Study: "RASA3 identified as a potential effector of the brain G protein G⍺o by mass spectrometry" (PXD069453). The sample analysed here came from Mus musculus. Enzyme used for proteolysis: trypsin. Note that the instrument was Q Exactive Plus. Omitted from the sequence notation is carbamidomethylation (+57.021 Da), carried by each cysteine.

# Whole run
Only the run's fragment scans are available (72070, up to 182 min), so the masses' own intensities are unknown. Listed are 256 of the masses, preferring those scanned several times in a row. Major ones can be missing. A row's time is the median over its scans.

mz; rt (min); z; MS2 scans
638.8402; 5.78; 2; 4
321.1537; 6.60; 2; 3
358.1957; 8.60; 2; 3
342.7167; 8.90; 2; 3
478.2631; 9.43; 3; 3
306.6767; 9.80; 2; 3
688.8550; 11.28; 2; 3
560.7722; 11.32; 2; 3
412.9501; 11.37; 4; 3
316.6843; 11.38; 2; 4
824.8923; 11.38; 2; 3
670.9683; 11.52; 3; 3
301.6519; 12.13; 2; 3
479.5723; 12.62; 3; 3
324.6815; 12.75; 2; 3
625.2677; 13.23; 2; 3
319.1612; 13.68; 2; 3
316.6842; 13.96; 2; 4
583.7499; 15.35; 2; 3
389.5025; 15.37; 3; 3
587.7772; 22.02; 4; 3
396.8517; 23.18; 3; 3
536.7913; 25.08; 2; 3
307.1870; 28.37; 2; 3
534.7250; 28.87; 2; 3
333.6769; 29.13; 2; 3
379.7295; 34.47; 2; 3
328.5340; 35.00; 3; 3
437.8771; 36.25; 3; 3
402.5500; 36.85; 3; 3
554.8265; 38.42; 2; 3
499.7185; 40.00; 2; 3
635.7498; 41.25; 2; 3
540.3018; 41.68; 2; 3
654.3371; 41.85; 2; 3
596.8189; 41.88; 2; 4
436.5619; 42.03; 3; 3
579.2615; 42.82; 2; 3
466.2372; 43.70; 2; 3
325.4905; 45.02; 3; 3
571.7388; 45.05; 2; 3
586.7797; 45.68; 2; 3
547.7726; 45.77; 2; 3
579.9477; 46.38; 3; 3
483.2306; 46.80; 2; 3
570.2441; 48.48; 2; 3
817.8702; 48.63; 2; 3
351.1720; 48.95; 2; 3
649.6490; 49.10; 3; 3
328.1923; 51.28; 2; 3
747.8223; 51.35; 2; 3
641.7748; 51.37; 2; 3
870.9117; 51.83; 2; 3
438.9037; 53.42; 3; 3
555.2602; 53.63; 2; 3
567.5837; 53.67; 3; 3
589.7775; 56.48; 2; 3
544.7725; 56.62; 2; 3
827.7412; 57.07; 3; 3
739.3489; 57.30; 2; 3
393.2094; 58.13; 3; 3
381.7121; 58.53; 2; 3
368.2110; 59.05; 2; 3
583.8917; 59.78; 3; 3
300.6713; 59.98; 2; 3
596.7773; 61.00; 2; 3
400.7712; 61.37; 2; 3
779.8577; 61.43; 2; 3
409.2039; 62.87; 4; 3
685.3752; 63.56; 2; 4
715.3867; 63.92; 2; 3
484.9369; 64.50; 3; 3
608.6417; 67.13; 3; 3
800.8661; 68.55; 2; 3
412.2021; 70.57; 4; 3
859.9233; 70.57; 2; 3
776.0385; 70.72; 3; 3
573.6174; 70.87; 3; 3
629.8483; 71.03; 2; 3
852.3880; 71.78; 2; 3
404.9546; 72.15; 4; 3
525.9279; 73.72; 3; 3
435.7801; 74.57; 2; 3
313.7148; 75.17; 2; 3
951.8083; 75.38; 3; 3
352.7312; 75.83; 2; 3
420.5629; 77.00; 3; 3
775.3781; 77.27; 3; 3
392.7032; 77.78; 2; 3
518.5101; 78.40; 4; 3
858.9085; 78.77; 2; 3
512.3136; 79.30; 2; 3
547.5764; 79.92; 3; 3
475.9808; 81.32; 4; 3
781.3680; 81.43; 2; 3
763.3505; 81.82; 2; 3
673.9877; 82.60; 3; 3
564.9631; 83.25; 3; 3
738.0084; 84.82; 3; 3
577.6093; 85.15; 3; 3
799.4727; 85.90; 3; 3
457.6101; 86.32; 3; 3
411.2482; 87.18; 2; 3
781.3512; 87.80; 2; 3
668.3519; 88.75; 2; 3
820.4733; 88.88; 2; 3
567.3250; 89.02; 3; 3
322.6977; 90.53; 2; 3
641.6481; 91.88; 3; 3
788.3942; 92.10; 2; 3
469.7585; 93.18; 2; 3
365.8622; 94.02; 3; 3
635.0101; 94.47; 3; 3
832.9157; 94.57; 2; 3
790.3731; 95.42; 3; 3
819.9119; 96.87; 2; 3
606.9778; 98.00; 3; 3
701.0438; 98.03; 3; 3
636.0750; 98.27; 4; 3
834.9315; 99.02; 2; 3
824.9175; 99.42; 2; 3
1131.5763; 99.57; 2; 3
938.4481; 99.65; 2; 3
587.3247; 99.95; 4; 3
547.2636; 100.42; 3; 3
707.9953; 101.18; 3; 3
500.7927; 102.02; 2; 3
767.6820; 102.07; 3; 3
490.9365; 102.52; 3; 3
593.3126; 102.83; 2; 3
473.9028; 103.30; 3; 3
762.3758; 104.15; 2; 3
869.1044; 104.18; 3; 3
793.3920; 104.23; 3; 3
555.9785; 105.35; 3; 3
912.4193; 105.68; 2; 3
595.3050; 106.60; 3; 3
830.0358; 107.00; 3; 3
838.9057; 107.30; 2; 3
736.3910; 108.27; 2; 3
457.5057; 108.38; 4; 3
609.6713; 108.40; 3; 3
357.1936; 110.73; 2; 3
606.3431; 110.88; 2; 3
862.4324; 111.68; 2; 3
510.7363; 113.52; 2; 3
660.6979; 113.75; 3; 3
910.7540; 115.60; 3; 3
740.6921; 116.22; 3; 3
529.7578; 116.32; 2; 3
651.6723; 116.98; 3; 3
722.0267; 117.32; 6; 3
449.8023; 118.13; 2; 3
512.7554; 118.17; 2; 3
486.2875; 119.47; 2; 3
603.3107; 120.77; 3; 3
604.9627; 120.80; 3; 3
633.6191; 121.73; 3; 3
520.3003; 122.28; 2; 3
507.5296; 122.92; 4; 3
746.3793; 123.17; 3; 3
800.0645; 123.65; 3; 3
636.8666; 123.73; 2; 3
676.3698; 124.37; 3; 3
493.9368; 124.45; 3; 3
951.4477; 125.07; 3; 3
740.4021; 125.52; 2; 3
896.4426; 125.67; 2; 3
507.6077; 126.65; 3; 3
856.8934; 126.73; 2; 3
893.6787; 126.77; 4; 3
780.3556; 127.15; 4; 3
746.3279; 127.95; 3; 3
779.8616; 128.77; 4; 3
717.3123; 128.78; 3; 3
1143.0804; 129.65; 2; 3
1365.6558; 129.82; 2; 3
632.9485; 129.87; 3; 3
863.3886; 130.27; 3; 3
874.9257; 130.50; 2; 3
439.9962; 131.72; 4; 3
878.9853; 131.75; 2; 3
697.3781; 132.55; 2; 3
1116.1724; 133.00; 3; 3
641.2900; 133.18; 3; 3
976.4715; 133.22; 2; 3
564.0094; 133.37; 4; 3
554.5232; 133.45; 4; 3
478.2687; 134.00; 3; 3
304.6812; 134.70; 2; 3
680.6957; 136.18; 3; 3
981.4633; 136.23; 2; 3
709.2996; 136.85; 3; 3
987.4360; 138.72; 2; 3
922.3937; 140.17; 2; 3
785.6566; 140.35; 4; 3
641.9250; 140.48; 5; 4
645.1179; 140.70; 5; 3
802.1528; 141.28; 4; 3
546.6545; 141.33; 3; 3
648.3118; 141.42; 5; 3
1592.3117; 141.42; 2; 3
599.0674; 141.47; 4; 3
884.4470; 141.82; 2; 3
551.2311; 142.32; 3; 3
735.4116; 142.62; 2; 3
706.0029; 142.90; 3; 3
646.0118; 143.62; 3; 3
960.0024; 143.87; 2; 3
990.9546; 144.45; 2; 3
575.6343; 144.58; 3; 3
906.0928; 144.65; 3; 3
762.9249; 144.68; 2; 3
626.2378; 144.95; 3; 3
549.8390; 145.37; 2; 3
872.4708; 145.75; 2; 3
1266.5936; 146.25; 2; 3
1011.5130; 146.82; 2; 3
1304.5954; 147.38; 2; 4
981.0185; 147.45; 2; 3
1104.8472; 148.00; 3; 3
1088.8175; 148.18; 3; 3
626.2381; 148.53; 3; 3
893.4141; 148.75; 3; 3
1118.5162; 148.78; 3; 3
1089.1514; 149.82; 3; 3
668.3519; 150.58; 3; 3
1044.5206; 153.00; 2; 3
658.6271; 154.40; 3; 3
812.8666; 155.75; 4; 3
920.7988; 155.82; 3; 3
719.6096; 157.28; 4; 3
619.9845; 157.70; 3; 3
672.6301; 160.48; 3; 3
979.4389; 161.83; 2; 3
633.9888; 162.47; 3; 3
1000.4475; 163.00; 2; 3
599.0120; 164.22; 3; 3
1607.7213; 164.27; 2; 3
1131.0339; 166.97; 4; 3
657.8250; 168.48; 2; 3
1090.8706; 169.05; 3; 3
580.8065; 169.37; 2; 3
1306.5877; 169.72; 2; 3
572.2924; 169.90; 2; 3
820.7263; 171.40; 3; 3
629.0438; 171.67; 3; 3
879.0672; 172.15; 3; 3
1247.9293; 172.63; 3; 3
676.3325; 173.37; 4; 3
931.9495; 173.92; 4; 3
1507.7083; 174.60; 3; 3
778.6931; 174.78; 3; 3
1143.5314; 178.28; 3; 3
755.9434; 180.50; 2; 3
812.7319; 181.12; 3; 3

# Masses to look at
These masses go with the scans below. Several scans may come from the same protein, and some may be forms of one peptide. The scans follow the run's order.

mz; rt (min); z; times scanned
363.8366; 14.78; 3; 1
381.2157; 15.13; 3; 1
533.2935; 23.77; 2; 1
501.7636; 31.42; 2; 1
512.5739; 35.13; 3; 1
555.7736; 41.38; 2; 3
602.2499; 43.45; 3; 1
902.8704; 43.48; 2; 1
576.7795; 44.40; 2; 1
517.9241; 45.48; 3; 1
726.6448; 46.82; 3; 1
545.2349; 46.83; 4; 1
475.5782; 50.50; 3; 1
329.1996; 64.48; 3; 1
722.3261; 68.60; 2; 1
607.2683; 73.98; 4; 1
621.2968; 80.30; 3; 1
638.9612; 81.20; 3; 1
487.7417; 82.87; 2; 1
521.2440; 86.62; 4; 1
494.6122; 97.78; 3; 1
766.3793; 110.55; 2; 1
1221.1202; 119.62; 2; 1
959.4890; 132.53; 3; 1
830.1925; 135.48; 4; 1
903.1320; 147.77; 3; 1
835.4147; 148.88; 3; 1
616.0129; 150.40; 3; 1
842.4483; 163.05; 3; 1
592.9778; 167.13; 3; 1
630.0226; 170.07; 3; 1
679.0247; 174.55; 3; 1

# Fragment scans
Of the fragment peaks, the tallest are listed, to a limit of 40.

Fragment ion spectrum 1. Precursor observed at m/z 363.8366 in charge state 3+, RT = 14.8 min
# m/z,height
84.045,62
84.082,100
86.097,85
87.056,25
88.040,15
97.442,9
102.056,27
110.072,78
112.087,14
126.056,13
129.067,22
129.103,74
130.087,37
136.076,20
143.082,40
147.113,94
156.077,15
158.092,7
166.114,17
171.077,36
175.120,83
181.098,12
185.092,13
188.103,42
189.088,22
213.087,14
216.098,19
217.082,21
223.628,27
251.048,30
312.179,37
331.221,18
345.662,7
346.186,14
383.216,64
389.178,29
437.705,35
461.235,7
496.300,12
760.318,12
Interpretation: NTPSEDDRR
Reliability: 0.99
Source protein: Brefeldin A-inhibited guanine nucleotide-exchange protein 3 (Arfgef3, Q3UGY8)
Interpreted peaks: y1 = 175.120, imm E-H2O = 84.045, a2 = 188.103, y7^2 = 437.705, y6^2 = 389.178, y3^2 = 223.628, imm E = 102.056, a1 = 87.056, b2 = 216.098, y2 = 331.221, y2^2 = 166.114, imm D = 88.040, imm R-NH3 = 112.087, y6-NH3 = 760.318, y1-NH3 = 158.092, y5^2 = 345.662

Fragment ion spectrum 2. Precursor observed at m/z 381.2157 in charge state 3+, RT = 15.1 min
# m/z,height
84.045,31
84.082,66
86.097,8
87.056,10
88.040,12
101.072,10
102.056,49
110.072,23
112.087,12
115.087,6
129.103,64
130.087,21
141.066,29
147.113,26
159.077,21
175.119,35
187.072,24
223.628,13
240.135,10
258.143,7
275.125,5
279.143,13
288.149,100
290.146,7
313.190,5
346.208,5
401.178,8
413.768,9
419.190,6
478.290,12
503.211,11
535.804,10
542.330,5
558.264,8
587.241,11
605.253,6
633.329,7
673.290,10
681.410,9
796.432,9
Interpretation: ADEKRPVAQK
Reliability: 0.99
Source protein: Phosphatidylinositol 4-phosphate 5-kinase type-1 gamma (Pip5k1c, O70161)
Interpreted peaks: imm K-NH3 = 84.082, y1-H2O = 129.103, imm E = 102.056, imm E-H2O = 84.045, y1 = 147.113, b2 = 187.072, y1-NH3 = 130.087, a2 = 159.077, imm R-NH3 = 112.087, y8^2 = 478.290, imm D = 88.040, y9^2 = 535.804, imm Q = 101.072, y6-NH3 = 681.410, b7 = 796.432, y7^2 = 413.768, y2-NH3 = 258.143, y5 = 542.330, y3 = 346.208

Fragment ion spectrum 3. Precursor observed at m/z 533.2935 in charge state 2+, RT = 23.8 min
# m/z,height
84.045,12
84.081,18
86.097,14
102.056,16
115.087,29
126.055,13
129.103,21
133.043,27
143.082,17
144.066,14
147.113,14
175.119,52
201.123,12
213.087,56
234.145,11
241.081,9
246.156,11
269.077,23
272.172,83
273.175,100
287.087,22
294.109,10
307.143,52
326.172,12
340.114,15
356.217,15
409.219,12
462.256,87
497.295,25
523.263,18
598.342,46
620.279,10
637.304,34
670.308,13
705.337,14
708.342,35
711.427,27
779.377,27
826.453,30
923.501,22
Interpretation: AAPDITGHKR
Reliability: 0.99
Source protein: Neuroplastin (Nptn, P97300)
Interpreted peaks: y8^2 = 462.256, y1 = 175.119, y5 = 598.342, y7 = 826.453, a2 = 115.087, y6 = 711.427, y4 = 497.295, y8 = 923.501, imm K-NH3 = 84.081, b2 = 143.082, y6^2 = 356.217, imm L/I = 86.097, internal-ITGH = 409.219, internal-PDI = 326.172

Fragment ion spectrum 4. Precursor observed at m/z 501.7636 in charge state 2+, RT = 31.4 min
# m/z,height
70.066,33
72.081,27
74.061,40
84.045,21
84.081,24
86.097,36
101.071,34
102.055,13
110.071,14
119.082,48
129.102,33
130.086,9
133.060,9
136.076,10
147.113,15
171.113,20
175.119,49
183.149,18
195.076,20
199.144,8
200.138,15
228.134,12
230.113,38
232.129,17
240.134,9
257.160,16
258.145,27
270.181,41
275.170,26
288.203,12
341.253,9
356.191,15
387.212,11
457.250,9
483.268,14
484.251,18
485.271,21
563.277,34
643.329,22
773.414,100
Interpretation: TQPITSAER
Reliability: 0.90
Source protein: Supervillin (Svil, Q8K4L3)
Interpreted peaks: y7 = 773.414, y1 = 175.119, a1 = 74.061, b2 = 230.113, imm L/I = 86.097, y5 = 563.277, imm Q = 101.071, imm P = 70.066, imm E-H2O = 84.045, imm E = 102.055, y7^2 = 387.212

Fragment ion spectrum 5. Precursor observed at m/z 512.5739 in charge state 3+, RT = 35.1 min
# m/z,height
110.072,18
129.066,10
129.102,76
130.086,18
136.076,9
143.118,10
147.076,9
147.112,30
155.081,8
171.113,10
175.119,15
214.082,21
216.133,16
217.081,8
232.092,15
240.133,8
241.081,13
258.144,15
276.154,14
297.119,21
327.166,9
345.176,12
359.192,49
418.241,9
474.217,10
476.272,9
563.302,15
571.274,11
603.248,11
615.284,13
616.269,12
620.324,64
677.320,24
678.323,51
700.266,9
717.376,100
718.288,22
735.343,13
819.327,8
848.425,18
Interpretation: SKEEEDTPGSSLEK
Reliability: 0.99
Source protein: Supervillin (Svil, Q8K4L3)
Interpreted peaks: y7 = 717.376, y1-H2O = 129.102, y6 = 620.324, y7^2 = 359.192, y1 = 147.112, b6 = 718.288, internal-GSS-H2O = 214.082, y1-NH3 = 130.086, b2 = 216.133, y5 = 563.302, internal-GSS = 232.092, y2-H2O = 258.144, y2 = 276.154, b3 = 345.176, internal-PGSSLE = 571.274, b4 = 474.217, b3-H2O = 327.166, y4 = 476.272, b7 = 819.327, internal-PG = 155.081, internal-DT = 217.081

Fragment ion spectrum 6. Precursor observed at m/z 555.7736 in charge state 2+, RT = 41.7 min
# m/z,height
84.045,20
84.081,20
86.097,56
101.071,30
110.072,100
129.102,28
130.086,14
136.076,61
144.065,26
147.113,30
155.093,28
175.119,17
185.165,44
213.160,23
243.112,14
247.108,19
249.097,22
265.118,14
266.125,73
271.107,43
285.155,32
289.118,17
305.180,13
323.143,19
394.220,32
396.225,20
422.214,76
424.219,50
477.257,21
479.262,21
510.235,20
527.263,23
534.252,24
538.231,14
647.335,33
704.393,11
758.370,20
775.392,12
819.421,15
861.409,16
Interpretation: GAYDAQGTLSK
Reliability: 0.90
Source protein: Isoform 4 of Myelin basic protein (Mbp, P04370-4) (or a close relative)
Interpreted peaks: imm Y = 136.076, imm L/I = 86.097, y1 = 147.113, a2 = 101.071, y1-H2O = 129.102, y10^2 = 527.263, imm K-NH3 = 84.081, imm Q-NH3 = 84.045, y8 = 819.421, y1-NH3 = 130.086, y7 = 704.393

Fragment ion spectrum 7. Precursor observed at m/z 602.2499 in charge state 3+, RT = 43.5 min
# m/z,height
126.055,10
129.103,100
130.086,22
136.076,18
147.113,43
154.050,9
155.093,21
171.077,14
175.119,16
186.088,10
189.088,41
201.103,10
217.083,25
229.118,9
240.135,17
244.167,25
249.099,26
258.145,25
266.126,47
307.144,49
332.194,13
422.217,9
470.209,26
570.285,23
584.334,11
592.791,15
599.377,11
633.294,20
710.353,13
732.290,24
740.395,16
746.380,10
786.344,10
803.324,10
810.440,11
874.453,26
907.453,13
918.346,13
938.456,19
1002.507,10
Interpretation: SENKNEGQDAMMYCK
Reliability: 0.99
Source protein: Neuroplastin (Nptn, P97300)
Interpreted peaks: y1-H2O = 129.103, y2 = 307.144, y1 = 147.113, a2 = 189.088, y3 = 470.209, b2 = 217.083, y5 = 732.290, y1-NH3 = 130.086, imm Y = 136.076, y7 = 918.346, y6 = 803.324

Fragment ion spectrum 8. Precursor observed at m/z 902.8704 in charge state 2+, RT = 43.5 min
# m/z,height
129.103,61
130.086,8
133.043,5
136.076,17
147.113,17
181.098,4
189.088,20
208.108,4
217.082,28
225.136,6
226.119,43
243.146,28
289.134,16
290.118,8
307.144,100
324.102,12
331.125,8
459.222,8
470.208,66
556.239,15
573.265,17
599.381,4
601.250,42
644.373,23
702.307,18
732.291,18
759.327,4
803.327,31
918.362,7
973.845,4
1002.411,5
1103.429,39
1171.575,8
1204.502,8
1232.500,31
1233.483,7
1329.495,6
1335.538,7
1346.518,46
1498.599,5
Same neutral mass as scan 7, in a different charge state and at about the same time. The peaks in common include that scan's b2, y1, y2, y3, y5, y6 and y7.
Interpretation: SENKNEGQDAMMYCK
Reliability: 0.99
Source protein: Neuroplastin (Nptn, P97300)
Interpreted peaks: y2 = 307.144, y3 = 470.208, y1-H2O = 129.103, y11 = 1346.518, y4 = 601.250, y9 = 1103.429, y6 = 803.327, internal-NK = 243.146, b2 = 217.082, a2 = 189.088, b6 = 702.307, y5 = 732.291, b5 = 573.265, imm Y = 136.076, y1 = 147.113, y2-H2O = 289.134, b5-NH3 = 556.239, internal-YC = 324.102, y2-NH3 = 290.118, y1-NH3 = 130.086, b11 = 1204.502, b3 = 331.125, b4 = 459.222, y7 = 918.362, b12 = 1335.538, y11-NH3 = 1329.495, imm C(cam) = 133.043, b13 = 1498.599, b9 = 1002.411, b7 = 759.327

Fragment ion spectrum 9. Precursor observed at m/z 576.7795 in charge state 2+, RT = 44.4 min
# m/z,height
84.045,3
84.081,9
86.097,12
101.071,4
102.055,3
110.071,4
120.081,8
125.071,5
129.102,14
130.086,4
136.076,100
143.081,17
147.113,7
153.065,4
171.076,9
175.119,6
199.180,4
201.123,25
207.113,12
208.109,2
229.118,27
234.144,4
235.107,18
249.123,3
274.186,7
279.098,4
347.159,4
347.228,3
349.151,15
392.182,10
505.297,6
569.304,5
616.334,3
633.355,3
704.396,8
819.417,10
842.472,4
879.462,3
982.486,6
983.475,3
Relative to scan 6, the neutral mass is about 42.01 Da heavier. Shared peaks include that scan's y1, y7 and y8.
Interpretation: [Acetyl]-GAYDAQGTLSK
Reliability: 0.80
Other contenders: another sequence or form [0.20]
Source protein: Isoform 4 of Myelin basic protein (Mbp, P04370-4) (or a close relative), if the peptide is right
Interpreted peaks: imm Y = 136.076, internal-LS = 201.123, internal-AY = 235.107, a2 = 143.081, y1-H2O = 129.102, imm L/I = 86.097, internal-AY-CO = 207.113, y8 = 819.417, imm K-NH3 = 84.081, b2 = 171.076, y7 = 704.396, y1 = 147.113, y9 = 982.486, y5 = 505.297, y2 = 234.144, b2-H2O = 153.065, internal-YD = 279.098, imm Q = 101.071, y1-NH3 = 130.086, y3 = 347.228, imm Q-NH3 = 84.045, y6 = 633.355, y6-NH3 = 616.334

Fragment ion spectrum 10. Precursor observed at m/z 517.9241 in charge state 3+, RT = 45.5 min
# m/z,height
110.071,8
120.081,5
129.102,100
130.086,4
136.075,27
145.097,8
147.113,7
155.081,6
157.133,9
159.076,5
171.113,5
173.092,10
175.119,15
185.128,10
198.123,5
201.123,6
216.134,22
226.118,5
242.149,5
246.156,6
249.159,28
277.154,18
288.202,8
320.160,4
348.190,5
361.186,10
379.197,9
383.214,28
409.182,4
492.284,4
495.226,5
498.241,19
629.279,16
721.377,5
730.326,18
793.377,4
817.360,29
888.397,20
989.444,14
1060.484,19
Interpretation: SKYLATASTMDHAR
Reliability: 0.99
Source protein: Isoform 4 of Myelin basic protein (Mbp, P04370-4) (or a close relative)
Interpreted peaks: y7 = 817.360, internal-YL-CO = 249.159, y3 = 383.214, imm Y = 136.075, b2 = 216.134, y8 = 888.397, y4 = 498.241, y10 = 1060.484, y6 = 730.326, internal-YL = 277.154, y5 = 629.279, y1 = 175.119, y9 = 989.444, internal-LA = 185.128, internal-AT = 173.092, b3-H2O = 361.186, internal-LA-CO = 157.133, b3 = 379.197, internal-AT-CO = 145.097, imm H = 110.071, internal-AT-H2O = 155.081, y2 = 246.156, b2-H2O = 198.123, internal-YLA = 348.190, y9^2 = 495.226, internal-AS = 159.076, y7^2 = 409.182, b4 = 492.284

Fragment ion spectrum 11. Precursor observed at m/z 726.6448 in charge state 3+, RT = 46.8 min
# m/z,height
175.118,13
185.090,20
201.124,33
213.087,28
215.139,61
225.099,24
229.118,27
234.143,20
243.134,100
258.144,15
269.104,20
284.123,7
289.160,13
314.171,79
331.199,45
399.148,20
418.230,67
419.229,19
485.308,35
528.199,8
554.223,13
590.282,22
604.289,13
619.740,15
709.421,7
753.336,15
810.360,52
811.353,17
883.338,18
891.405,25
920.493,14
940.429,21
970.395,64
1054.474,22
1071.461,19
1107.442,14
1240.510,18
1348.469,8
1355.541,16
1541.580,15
Interpretation: LEAVSHTSDMHCGYGDSPSK
Reliability: 0.99
Source protein: Adenylyl cyclase-associated protein 1 (Cap1, P40124)
Interpreted peaks: b2 = 243.134, b3 = 314.171, y4 = 418.230, y9 = 970.395, a2 = 215.139, y8 = 810.360, y3 = 331.199, y6 = 590.282, b9 = 940.429, internal-MH = 269.104, y2 = 234.143, internal-SP = 185.090, b10 = 1071.461, y16^2 = 883.338, y11^2 = 619.740, y7 = 753.336, internal-AVS = 258.144, y14 = 1541.580, y10 = 1107.442, y10^2 = 554.223

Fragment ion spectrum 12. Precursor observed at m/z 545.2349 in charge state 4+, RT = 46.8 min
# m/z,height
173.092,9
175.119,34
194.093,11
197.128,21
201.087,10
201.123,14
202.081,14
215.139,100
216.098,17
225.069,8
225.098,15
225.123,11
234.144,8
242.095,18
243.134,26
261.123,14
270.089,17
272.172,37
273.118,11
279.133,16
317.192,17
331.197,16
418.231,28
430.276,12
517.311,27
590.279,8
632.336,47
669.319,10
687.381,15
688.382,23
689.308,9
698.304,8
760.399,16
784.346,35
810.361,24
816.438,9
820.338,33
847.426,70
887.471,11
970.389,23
Same neutral mass as scan 11, at another charge and at about the same time. The peaks in common include scan 11's b2, y2, y3, y4, y6, y8 and y9.
Interpretation: LEAVSHTSDMHCGYGDSPSK
Reliability: 0.90
Source protein: Adenylyl cyclase-associated protein 1 (Cap1, P40124)
Interpreted peaks: a2 = 215.139, y4 = 418.231, b2 = 243.134, y8 = 810.361, y9 = 970.389, y3 = 331.197, b2-H2O = 225.123, y6 = 590.279, y2 = 234.144

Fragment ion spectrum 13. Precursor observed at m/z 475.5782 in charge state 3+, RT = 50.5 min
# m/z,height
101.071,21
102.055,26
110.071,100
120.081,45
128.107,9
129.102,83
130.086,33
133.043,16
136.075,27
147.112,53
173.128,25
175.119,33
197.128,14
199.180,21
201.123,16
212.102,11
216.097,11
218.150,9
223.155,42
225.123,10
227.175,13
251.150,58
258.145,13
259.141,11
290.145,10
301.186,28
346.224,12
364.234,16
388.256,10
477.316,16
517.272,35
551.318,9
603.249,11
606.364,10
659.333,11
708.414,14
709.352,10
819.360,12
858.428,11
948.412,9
Interpretation: HLLLECDKDGPK
Reliability: 0.99
Source protein: NACHT and WD repeat domain-containing protein 2 (Nwd2, Q6P5U7)
Interpreted peaks: imm H = 110.071, y1-H2O = 129.102, b2 = 251.150, y1 = 147.112, a2 = 223.155, y1-NH3 = 130.086, y3 = 301.186, imm E = 102.055, internal-LL-CO = 199.180, b3 = 364.234, b4 = 477.316, imm C(cam) = 133.043, internal-LL = 227.175, b3-H2O = 346.224, y7 = 819.360, y6 = 659.333, b5 = 606.364, y8 = 948.412

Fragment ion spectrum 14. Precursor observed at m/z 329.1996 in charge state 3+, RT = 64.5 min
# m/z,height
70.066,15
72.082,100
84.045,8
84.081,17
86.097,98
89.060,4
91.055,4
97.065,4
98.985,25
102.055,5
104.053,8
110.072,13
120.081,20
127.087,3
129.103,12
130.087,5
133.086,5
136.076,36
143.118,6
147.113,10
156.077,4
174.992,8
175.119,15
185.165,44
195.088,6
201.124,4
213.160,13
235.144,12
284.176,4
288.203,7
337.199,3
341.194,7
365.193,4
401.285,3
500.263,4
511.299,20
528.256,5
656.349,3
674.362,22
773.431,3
Interpretation: VLVYGLGHK
Reliability: 0.99
Source protein: HECT domain E3 ubiquitin protein ligase 4 (Hectd4, E9Q2E4)
Interpreted peaks: imm V = 72.082, imm L/I = 86.097, a2 = 185.165, imm Y = 136.076, y6 = 674.362, y5 = 511.299, imm K-NH3 = 84.081, b2 = 213.160, imm H = 110.072, y1-H2O = 129.103, y1 = 147.113, y3 = 341.194, internal-GH = 195.088, y1-NH3 = 130.087, internal-GLGH = 365.193, y7 = 773.431

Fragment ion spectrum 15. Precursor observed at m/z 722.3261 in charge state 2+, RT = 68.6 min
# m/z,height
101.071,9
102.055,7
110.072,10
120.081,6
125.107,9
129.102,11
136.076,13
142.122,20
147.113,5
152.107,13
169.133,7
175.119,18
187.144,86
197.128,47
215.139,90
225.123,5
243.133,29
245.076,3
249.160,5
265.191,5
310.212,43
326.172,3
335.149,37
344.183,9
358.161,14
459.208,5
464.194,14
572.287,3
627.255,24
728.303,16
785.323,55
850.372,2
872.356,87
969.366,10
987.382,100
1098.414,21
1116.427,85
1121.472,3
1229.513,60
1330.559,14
Interpretation: LTLEDSGTYECR
Reliability: 0.99
Source protein: Neuroplastin (Nptn, P97300)
Interpreted peaks: y8 = 987.382, b2 = 215.139, y7 = 872.356, a2 = 187.144, y9 = 1116.427, y10 = 1229.513, y6 = 785.323, b2-H2O = 197.128, b3-H2O = 310.212, y2 = 335.149, internal-LE = 243.133, y4 = 627.255, y9-H2O = 1098.414, y1 = 175.119, y5 = 728.303, y3 = 464.194, internal-LED = 358.161, y11 = 1330.559, imm Y = 136.076, y8-H2O = 969.366, internal-TLE = 344.183, imm E = 102.055, internal-TLED = 459.208, internal-LE-H2O = 225.123, internal-ED = 245.076, internal-TLE-H2O = 326.172, b5 = 572.287

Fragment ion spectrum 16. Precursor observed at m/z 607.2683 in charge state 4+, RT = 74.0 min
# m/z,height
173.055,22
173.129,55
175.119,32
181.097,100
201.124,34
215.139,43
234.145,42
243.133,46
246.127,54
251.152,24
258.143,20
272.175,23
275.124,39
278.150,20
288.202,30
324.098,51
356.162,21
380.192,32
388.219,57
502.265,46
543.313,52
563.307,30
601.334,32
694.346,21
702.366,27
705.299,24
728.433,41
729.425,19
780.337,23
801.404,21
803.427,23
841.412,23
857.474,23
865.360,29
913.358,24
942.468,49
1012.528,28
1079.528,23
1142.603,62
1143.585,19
Interpretation: YCIETSGIHSSGSMDTHSLESK
Reliability: 0.60
Other contenders: another sequence or form [0.40]
Source protein: Supervillin (Svil, Q8K4L3), if the peptide is right
Interpreted peaks: b2 = 324.098, y2 = 234.145, y5 = 563.307, y7 = 801.404

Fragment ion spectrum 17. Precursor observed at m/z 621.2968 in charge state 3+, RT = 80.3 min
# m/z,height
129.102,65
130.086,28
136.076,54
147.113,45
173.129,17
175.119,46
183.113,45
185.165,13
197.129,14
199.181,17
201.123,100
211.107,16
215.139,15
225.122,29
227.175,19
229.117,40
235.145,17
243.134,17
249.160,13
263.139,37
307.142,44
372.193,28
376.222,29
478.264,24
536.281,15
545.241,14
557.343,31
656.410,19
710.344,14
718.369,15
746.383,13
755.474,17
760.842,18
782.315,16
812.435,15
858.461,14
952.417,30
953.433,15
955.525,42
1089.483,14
Interpretation: EVLSGVTSHGLSCEVCK
Reliability: 0.90
Source protein: Diacylglycerol kinase delta (Dgkd, E9PUQ8)
Interpreted peaks: a2 = 201.123, y1-H2O = 129.102, y1 = 147.113, y2 = 307.142, b2 = 229.117, y8 = 952.417, y1-NH3 = 130.086, y14^2 = 760.842, y6 = 782.315, b2-H2O = 211.107, y9^2 = 545.241, y9 = 1089.483

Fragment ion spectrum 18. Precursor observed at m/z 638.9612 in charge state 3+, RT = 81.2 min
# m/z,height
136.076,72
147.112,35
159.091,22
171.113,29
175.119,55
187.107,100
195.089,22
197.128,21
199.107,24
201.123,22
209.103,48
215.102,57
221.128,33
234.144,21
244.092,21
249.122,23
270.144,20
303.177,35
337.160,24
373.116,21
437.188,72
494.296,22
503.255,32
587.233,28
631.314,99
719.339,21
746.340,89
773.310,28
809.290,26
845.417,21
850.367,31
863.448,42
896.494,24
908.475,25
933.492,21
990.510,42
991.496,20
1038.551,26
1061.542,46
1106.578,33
Interpretation: GHAGNPCDPTDEGIFISK
Reliability: 0.90
Source protein: Protein scribble homolog (Scrib, Q80U72)
Interpreted peaks: b5 = 437.188, y1 = 147.112, y10 = 1106.578, b8 = 809.290, y8 = 908.475, b2 = 195.089, y4 = 494.296, y2 = 234.144, y9-H2O = 991.496

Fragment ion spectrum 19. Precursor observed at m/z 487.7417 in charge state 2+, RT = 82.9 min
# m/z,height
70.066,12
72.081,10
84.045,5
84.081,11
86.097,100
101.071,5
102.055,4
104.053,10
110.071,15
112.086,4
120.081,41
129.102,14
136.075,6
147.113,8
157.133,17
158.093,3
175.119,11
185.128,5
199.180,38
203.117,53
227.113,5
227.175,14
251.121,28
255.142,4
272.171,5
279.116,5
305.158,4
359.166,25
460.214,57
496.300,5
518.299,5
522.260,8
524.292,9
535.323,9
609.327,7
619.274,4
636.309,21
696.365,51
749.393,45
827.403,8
Interpretation: FMSSTVFR
Reliability: 0.98
Source protein: Phosphatidylinositol 4-phosphate 5-kinase type-1 gamma (Pip5k1c, O70161)
Interpreted peaks: y6 = 696.365, imm F = 120.081, a2 = 251.121, y1 = 175.119, imm V = 72.081, imm M = 104.053, y7 = 827.403, y5 = 609.327, b2 = 279.116, y2-NH3 = 305.158, imm R-NH3 = 112.086, y1-NH3 = 158.093

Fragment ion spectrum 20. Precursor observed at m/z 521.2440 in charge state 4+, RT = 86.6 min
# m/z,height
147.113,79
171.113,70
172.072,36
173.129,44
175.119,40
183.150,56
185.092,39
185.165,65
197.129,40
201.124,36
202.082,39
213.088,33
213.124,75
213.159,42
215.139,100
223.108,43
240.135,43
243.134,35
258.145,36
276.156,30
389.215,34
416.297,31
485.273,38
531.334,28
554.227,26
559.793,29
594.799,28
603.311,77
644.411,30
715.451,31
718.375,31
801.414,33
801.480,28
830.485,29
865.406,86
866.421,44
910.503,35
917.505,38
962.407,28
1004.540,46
Interpretation: unknown

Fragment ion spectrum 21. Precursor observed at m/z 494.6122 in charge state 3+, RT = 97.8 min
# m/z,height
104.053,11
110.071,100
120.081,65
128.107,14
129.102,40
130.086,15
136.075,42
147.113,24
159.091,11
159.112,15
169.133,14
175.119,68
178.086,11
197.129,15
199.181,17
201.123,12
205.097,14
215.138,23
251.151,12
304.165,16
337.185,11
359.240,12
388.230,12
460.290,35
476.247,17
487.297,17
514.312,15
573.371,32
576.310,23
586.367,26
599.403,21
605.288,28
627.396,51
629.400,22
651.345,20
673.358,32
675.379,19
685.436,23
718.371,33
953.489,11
Interpretation: GPLREPCVLTLAR
Reliability: 0.90
Source protein: Inositol polyphosphate 5-phosphatase OCRL (Ocrl, Q6NVF0)
Interpreted peaks: y1 = 175.119, y4 = 460.290, y5 = 573.371, y3 = 359.240

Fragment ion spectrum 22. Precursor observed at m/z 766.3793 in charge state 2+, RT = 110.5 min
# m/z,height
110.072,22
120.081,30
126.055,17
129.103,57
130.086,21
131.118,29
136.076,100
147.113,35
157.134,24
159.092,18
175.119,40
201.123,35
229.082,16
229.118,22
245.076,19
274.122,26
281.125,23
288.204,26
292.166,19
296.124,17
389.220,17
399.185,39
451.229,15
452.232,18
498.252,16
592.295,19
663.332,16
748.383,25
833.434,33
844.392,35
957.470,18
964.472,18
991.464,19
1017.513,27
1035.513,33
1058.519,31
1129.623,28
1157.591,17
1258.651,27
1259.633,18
Interpretation: ICTVTSEFSGGFVK
Reliability: 0.85
Other contenders: another sequence or form [0.15]
Source protein: NACHT and WD repeat domain-containing protein 2 (Nwd2, Q6P5U7)
Interpreted peaks: y1-H2O = 129.103, y1 = 147.113, y10 = 1058.519, imm F = 120.081, y12 = 1258.651, b2 = 274.122, y1-NH3 = 130.086, y9 = 957.470, y11 = 1157.591

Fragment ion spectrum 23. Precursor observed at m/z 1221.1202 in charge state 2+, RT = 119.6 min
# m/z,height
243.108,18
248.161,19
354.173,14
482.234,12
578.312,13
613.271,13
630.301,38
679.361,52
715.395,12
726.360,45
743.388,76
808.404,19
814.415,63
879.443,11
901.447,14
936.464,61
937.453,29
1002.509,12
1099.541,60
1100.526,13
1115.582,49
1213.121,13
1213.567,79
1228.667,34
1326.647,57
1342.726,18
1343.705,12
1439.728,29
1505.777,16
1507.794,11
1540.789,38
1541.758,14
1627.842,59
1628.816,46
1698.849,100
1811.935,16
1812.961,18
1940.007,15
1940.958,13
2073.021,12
Interpretation: unidentified

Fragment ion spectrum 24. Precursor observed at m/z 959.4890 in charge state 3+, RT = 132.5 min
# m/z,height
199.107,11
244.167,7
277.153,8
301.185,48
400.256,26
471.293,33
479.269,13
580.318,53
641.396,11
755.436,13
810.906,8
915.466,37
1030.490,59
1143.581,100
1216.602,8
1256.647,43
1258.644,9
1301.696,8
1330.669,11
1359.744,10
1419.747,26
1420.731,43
Interpretation: TPPQRPPPQGCLQYILDCNGIAVGPK
Reliability: 0.99
Source protein: Isoform IIb of Synapsin-2 (Syn2, Q64332-2)
Interpreted peaks: y11 = 1143.581, y10 = 1030.490, b5 = 580.318, y3 = 301.185, y12 = 1256.647, y9 = 915.466, y5 = 471.293, y4 = 400.256, y13 = 1419.747, internal-PPQR = 479.269, y8 = 755.436, b2 = 199.107, y24-H2O^2 = 1330.669, y7 = 641.396, b14^2 = 810.906, internal-YI = 277.153, b11 = 1216.602, y2 = 244.167

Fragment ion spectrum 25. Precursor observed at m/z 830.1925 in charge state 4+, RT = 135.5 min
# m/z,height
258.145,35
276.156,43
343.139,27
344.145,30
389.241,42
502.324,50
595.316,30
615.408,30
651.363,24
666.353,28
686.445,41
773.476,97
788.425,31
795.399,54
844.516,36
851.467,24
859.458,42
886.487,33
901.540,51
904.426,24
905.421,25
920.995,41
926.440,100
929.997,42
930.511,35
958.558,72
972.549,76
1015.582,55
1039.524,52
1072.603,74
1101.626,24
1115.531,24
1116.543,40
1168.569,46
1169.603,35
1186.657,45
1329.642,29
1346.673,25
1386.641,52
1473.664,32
Interpretation: IVVHMAHALKPGEFGLASICNGGGGASALLIEK
Reliability: 0.99
Source protein: Acetyl-CoA acetyltransferase, mitochondrial (Acat1, Q8QZT1)
Interpreted peaks: y7 = 773.476, b9 = 972.549, y12 = 1072.603, y10 = 958.558, y11 = 1015.582, y9 = 901.540, y4 = 502.324, y13 = 1186.657, y2 = 276.156, y3 = 389.241, b18^2 = 929.997, b8 = 859.458, b18-H2O^2 = 920.995, y6 = 686.445, y8 = 844.516, y2-H2O = 258.145, y13-NH3 = 1169.603, b17^2 = 886.487, b7 = 788.425, y5 = 615.408, y14-NH3 = 1329.642, y14 = 1346.673, b6 = 651.363

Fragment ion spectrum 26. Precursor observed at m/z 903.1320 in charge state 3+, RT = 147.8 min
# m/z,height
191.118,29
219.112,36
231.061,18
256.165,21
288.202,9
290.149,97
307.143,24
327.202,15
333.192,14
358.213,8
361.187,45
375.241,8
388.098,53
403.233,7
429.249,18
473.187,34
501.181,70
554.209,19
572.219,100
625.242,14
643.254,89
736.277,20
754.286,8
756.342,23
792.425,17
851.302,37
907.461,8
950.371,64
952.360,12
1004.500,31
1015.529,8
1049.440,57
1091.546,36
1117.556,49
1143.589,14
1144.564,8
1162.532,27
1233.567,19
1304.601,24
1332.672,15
Interpretation: AFAALPSSRPVYDIQSPDFVEELR
Reliability: 0.90
Source protein: Protein scribble homolog (Scrib, Q80U72)
Interpreted peaks: b3 = 290.149, y19^2 = 1117.556, b4 = 361.187, b2 = 219.112, y8 = 1004.500, a2 = 191.118, internal-AAL = 256.165, y6 = 792.425, y11 = 1332.672, a4 = 333.192, y2 = 288.202, internal-FAAL = 403.233

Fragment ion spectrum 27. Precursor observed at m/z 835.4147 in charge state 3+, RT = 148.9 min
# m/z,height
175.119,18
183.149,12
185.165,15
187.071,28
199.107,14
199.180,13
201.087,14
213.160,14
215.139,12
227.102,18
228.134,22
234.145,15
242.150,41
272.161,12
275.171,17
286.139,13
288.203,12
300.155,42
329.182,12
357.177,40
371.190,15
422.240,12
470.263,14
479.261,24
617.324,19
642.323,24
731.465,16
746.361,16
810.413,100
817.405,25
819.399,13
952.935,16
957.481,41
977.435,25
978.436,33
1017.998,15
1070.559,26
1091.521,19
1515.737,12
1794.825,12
Interpretation: AVGEIIQDYDSDKLFPAYGFGAK
Reliability: 0.99
Source protein: Copine-9 (Cpne9, Q1RLL3)
Interpreted peaks: y8 = 810.413, internal-GEI = 300.155, y9 = 957.481, internal-IQ = 242.150, b4 = 357.177, internal-GE = 187.071, y10 = 1070.559, y6 = 642.323, y5 = 479.261, b3 = 228.134, y3 = 275.171, y17-NH3^2 = 952.935, y18^2 = 1017.998, b5 = 470.263, internal-VGE = 286.139, a4 = 329.182, y14 = 1515.737, y4 = 422.240

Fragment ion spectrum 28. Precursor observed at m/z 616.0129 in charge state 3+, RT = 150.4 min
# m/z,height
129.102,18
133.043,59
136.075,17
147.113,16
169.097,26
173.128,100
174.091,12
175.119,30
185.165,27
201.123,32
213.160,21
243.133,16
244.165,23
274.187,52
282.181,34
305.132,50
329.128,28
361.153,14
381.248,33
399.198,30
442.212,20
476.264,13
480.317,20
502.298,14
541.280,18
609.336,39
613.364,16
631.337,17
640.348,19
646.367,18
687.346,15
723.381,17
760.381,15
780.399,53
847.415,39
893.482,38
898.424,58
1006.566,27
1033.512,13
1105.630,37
Interpretation: SLCPALVVILGNPIHDK
Reliability: 0.99
Source protein: Brefeldin A-inhibited guanine nucleotide-exchange protein 3 (Arfgef3, Q3UGY8)
Interpreted peaks: a2 = 173.128, imm C(cam) = 133.043, y7 = 780.399, y5 = 609.336, y8 = 893.482, y10 = 1105.630, internal-PAL = 282.181, internal-PALV = 381.248, b2 = 201.123, y3 = 399.198, internal-CPA = 329.128, y9 = 1006.566, internal-PALVV = 480.317, internal-LCPA = 442.212, y1-H2O = 129.102, y6 = 723.381, y1 = 147.113, b3 = 361.153
Probable second peptide in the scan: VLMEQLTSVSEELDVR/3 at m/z 616.65, with y1 = 175.119, b2 = 213.160, y2 = 274.187, y4 = 502.298, y5 = 631.337, y6 = 760.381, y7 = 847.415, y9 = 1033.512

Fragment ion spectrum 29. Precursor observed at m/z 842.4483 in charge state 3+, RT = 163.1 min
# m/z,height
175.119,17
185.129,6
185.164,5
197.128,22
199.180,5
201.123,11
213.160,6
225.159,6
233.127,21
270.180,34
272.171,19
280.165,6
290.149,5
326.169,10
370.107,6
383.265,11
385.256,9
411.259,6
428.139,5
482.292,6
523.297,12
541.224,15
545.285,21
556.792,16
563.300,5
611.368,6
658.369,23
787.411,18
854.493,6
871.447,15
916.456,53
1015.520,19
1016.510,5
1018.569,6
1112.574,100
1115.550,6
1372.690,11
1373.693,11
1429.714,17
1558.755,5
Interpretation: LSPSLLATALEGPYPVEEICLPR
Reliability: 0.99
Source protein: Protein scribble homolog (Scrib, Q80U72)
Interpreted peaks: y9 = 1112.574, y7 = 916.456, a3 = 270.180, y5 = 658.369, internal-PV = 197.128, y4 = 545.285, y8 = 1015.520, y2 = 272.171, y6 = 787.411, y1 = 175.119, y12 = 1429.714, y9^2 = 556.792, b2 = 201.123, y11+i = 1373.693, y11 = 1372.690, internal-PVE = 326.169, y3 = 385.256, internal-LA = 185.129, internal-PSLL = 411.259, b3-H2O = 280.165, b6 = 611.368, b9 = 854.493, y13 = 1558.755

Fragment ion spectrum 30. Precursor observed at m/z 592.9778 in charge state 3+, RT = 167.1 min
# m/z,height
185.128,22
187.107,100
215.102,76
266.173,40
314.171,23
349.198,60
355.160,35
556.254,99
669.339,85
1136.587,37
Interpretation: DVLAEIPEQLLSYMR
Reliability: 0.90
Source protein: Copine-9 (Cpne9, Q1RLL3)
Interpreted peaks: a2 = 187.107, y4 = 556.254, y5 = 669.339, b2 = 215.102, y9 = 1136.587, internal-PEQ = 355.160, internal-LAE = 314.171, internal-LA = 185.128

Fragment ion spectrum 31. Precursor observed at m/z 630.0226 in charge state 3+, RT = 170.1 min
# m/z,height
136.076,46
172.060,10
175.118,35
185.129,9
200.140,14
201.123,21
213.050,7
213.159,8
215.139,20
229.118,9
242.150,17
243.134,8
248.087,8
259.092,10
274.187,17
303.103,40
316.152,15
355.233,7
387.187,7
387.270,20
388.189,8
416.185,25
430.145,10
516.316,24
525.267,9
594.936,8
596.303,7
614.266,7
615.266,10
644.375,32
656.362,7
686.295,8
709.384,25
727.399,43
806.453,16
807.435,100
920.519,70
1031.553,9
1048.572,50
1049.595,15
Interpretation: no confident match

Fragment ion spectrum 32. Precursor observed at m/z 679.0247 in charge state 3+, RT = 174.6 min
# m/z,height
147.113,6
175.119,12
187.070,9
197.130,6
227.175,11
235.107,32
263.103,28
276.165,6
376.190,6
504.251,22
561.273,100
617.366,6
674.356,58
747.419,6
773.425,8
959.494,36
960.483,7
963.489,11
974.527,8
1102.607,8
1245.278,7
Interpretation: DFLGQAFLALGEVIGGQGSR
Reliability: 0.90
Source protein: Copine-9 (Cpne9, Q1RLL3)
Interpreted peaks: b5 = 561.273, y7 = 674.356, y10 = 959.494, a2 = 235.107, b2 = 263.103, y5 = 504.251, y1 = 175.119, b9 = 963.489, internal-GE = 187.070, y8 = 773.425, b3 = 376.190

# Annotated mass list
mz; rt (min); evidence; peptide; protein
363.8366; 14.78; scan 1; NTPSEDDRR; Arfgef3
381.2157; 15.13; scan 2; ADEKRPVAQK; Pip5k1c
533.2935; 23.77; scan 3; AAPDITGHKR; Nptn
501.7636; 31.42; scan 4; TQPITSAER; Svil
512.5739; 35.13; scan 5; SKEEEDTPGSSLEK; Svil
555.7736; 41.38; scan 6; GAYDAQGTLSK; Mbp (or a close relative)
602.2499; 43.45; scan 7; SENKNEGQDAMMYCK; Nptn
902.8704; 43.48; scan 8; SENKNEGQDAMMYCK; Nptn
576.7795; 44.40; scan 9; [Acetyl]-GAYDAQGTLSK (uncertain); Mbp (or a close relative), if the peptide is right
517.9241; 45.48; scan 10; SKYLATASTMDHAR; Mbp (or a close relative)
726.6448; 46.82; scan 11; LEAVSHTSDMHCGYGDSPSK; Cap1
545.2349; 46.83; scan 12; LEAVSHTSDMHCGYGDSPSK; Cap1
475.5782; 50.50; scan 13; HLLLECDKDGPK; Nwd2
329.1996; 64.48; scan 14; VLVYGLGHK; Hectd4
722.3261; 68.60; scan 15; LTLEDSGTYECR; Nptn
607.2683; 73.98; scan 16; YCIETSGIHSSGSMDTHSLESK (uncertain); Svil, if the peptide is right
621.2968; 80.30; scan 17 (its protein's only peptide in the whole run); EVLSGVTSHGLSCEVCK; Dgkd (rests on one peptide)
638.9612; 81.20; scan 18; GHAGNPCDPTDEGIFISK; Scrib
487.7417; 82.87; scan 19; FMSSTVFR; Pip5k1c
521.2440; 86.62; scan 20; unlabelled; -
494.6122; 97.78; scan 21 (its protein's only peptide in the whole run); GPLREPCVLTLAR; Ocrl (rests on one peptide)
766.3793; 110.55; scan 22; ICTVTSEFSGGFVK; Nwd2
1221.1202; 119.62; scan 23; unlabelled; -
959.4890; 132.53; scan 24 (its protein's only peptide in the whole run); TPPQRPPPQGCLQYILDCNGIAVGPK; Syn2 (rests on one peptide)
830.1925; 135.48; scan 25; IVVHMAHALKPGEFGLASICNGGGGASALLIEK; Acat1
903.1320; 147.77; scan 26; AFAALPSSRPVYDIQSPDFVEELR; Scrib
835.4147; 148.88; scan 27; AVGEIIQDYDSDKLFPAYGFGAK; Cpne9
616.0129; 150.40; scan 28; SLCPALVVILGNPIHDK; Arfgef3
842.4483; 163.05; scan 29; LSPSLLATALEGPYPVEEICLPR; Scrib
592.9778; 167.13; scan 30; DVLAEIPEQLLSYMR; Cpne9
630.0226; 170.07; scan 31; unlabelled; -
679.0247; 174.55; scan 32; DFLGQAFLALGEVIGGQGSR; Cpne9

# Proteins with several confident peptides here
- Scans 1 and 28: 2 peptides of Brefeldin A-inhibited guanine nucleotide-exchange protein 3 (Arfgef3, Q3UGY8). These scans cover residues 259-275 and 1954-1962 of its 2170 residues.
- Scans 2 and 19: 2 peptides of Phosphatidylinositol 4-phosphate 5-kinase type-1 gamma (Pip5k1c, O70161). These scans cover residues 342-351 and 438-445 of its 661 residues.
- Scans 3, 7, 8 and 15: 3 peptides of Neuroplastin (Nptn, P97300). These scans cover residues 106-117 and 235-259 of its 397 residues.
- Scans 4 and 5: 2 peptides of Supervillin (Svil, Q8K4L3). These scans cover residues 56-69 and 616-624 of its 2170 residues. Scan 16 may belong here too.
- Scans 6 and 10: 2 peptides of Isoform 4 of Myelin basic protein (Mbp, P04370-4). These scans cover residues 11-24 and 167-177 of its 195 residues. Each could also come from a close relative. Scan 9 may belong here too.
- Scans 13 and 22: 2 peptides of NACHT and WD repeat domain-containing protein 2 (Nwd2, Q6P5U7). These scans cover residues 930-941 and 1133-1146 of its 1742 residues.
- Scans 18, 26 and 29: 3 peptides of Protein scribble homolog (Scrib, Q80U72). These scans cover residues 973-995, 1107-1124 and 1586-1609 of its 1665 residues.
- Scans 27, 30 and 32: 3 peptides of Copine-9 (Cpne9, Q1RLL3). These scans cover residues 101-120, 336-358 and 516-530 of its 553 residues.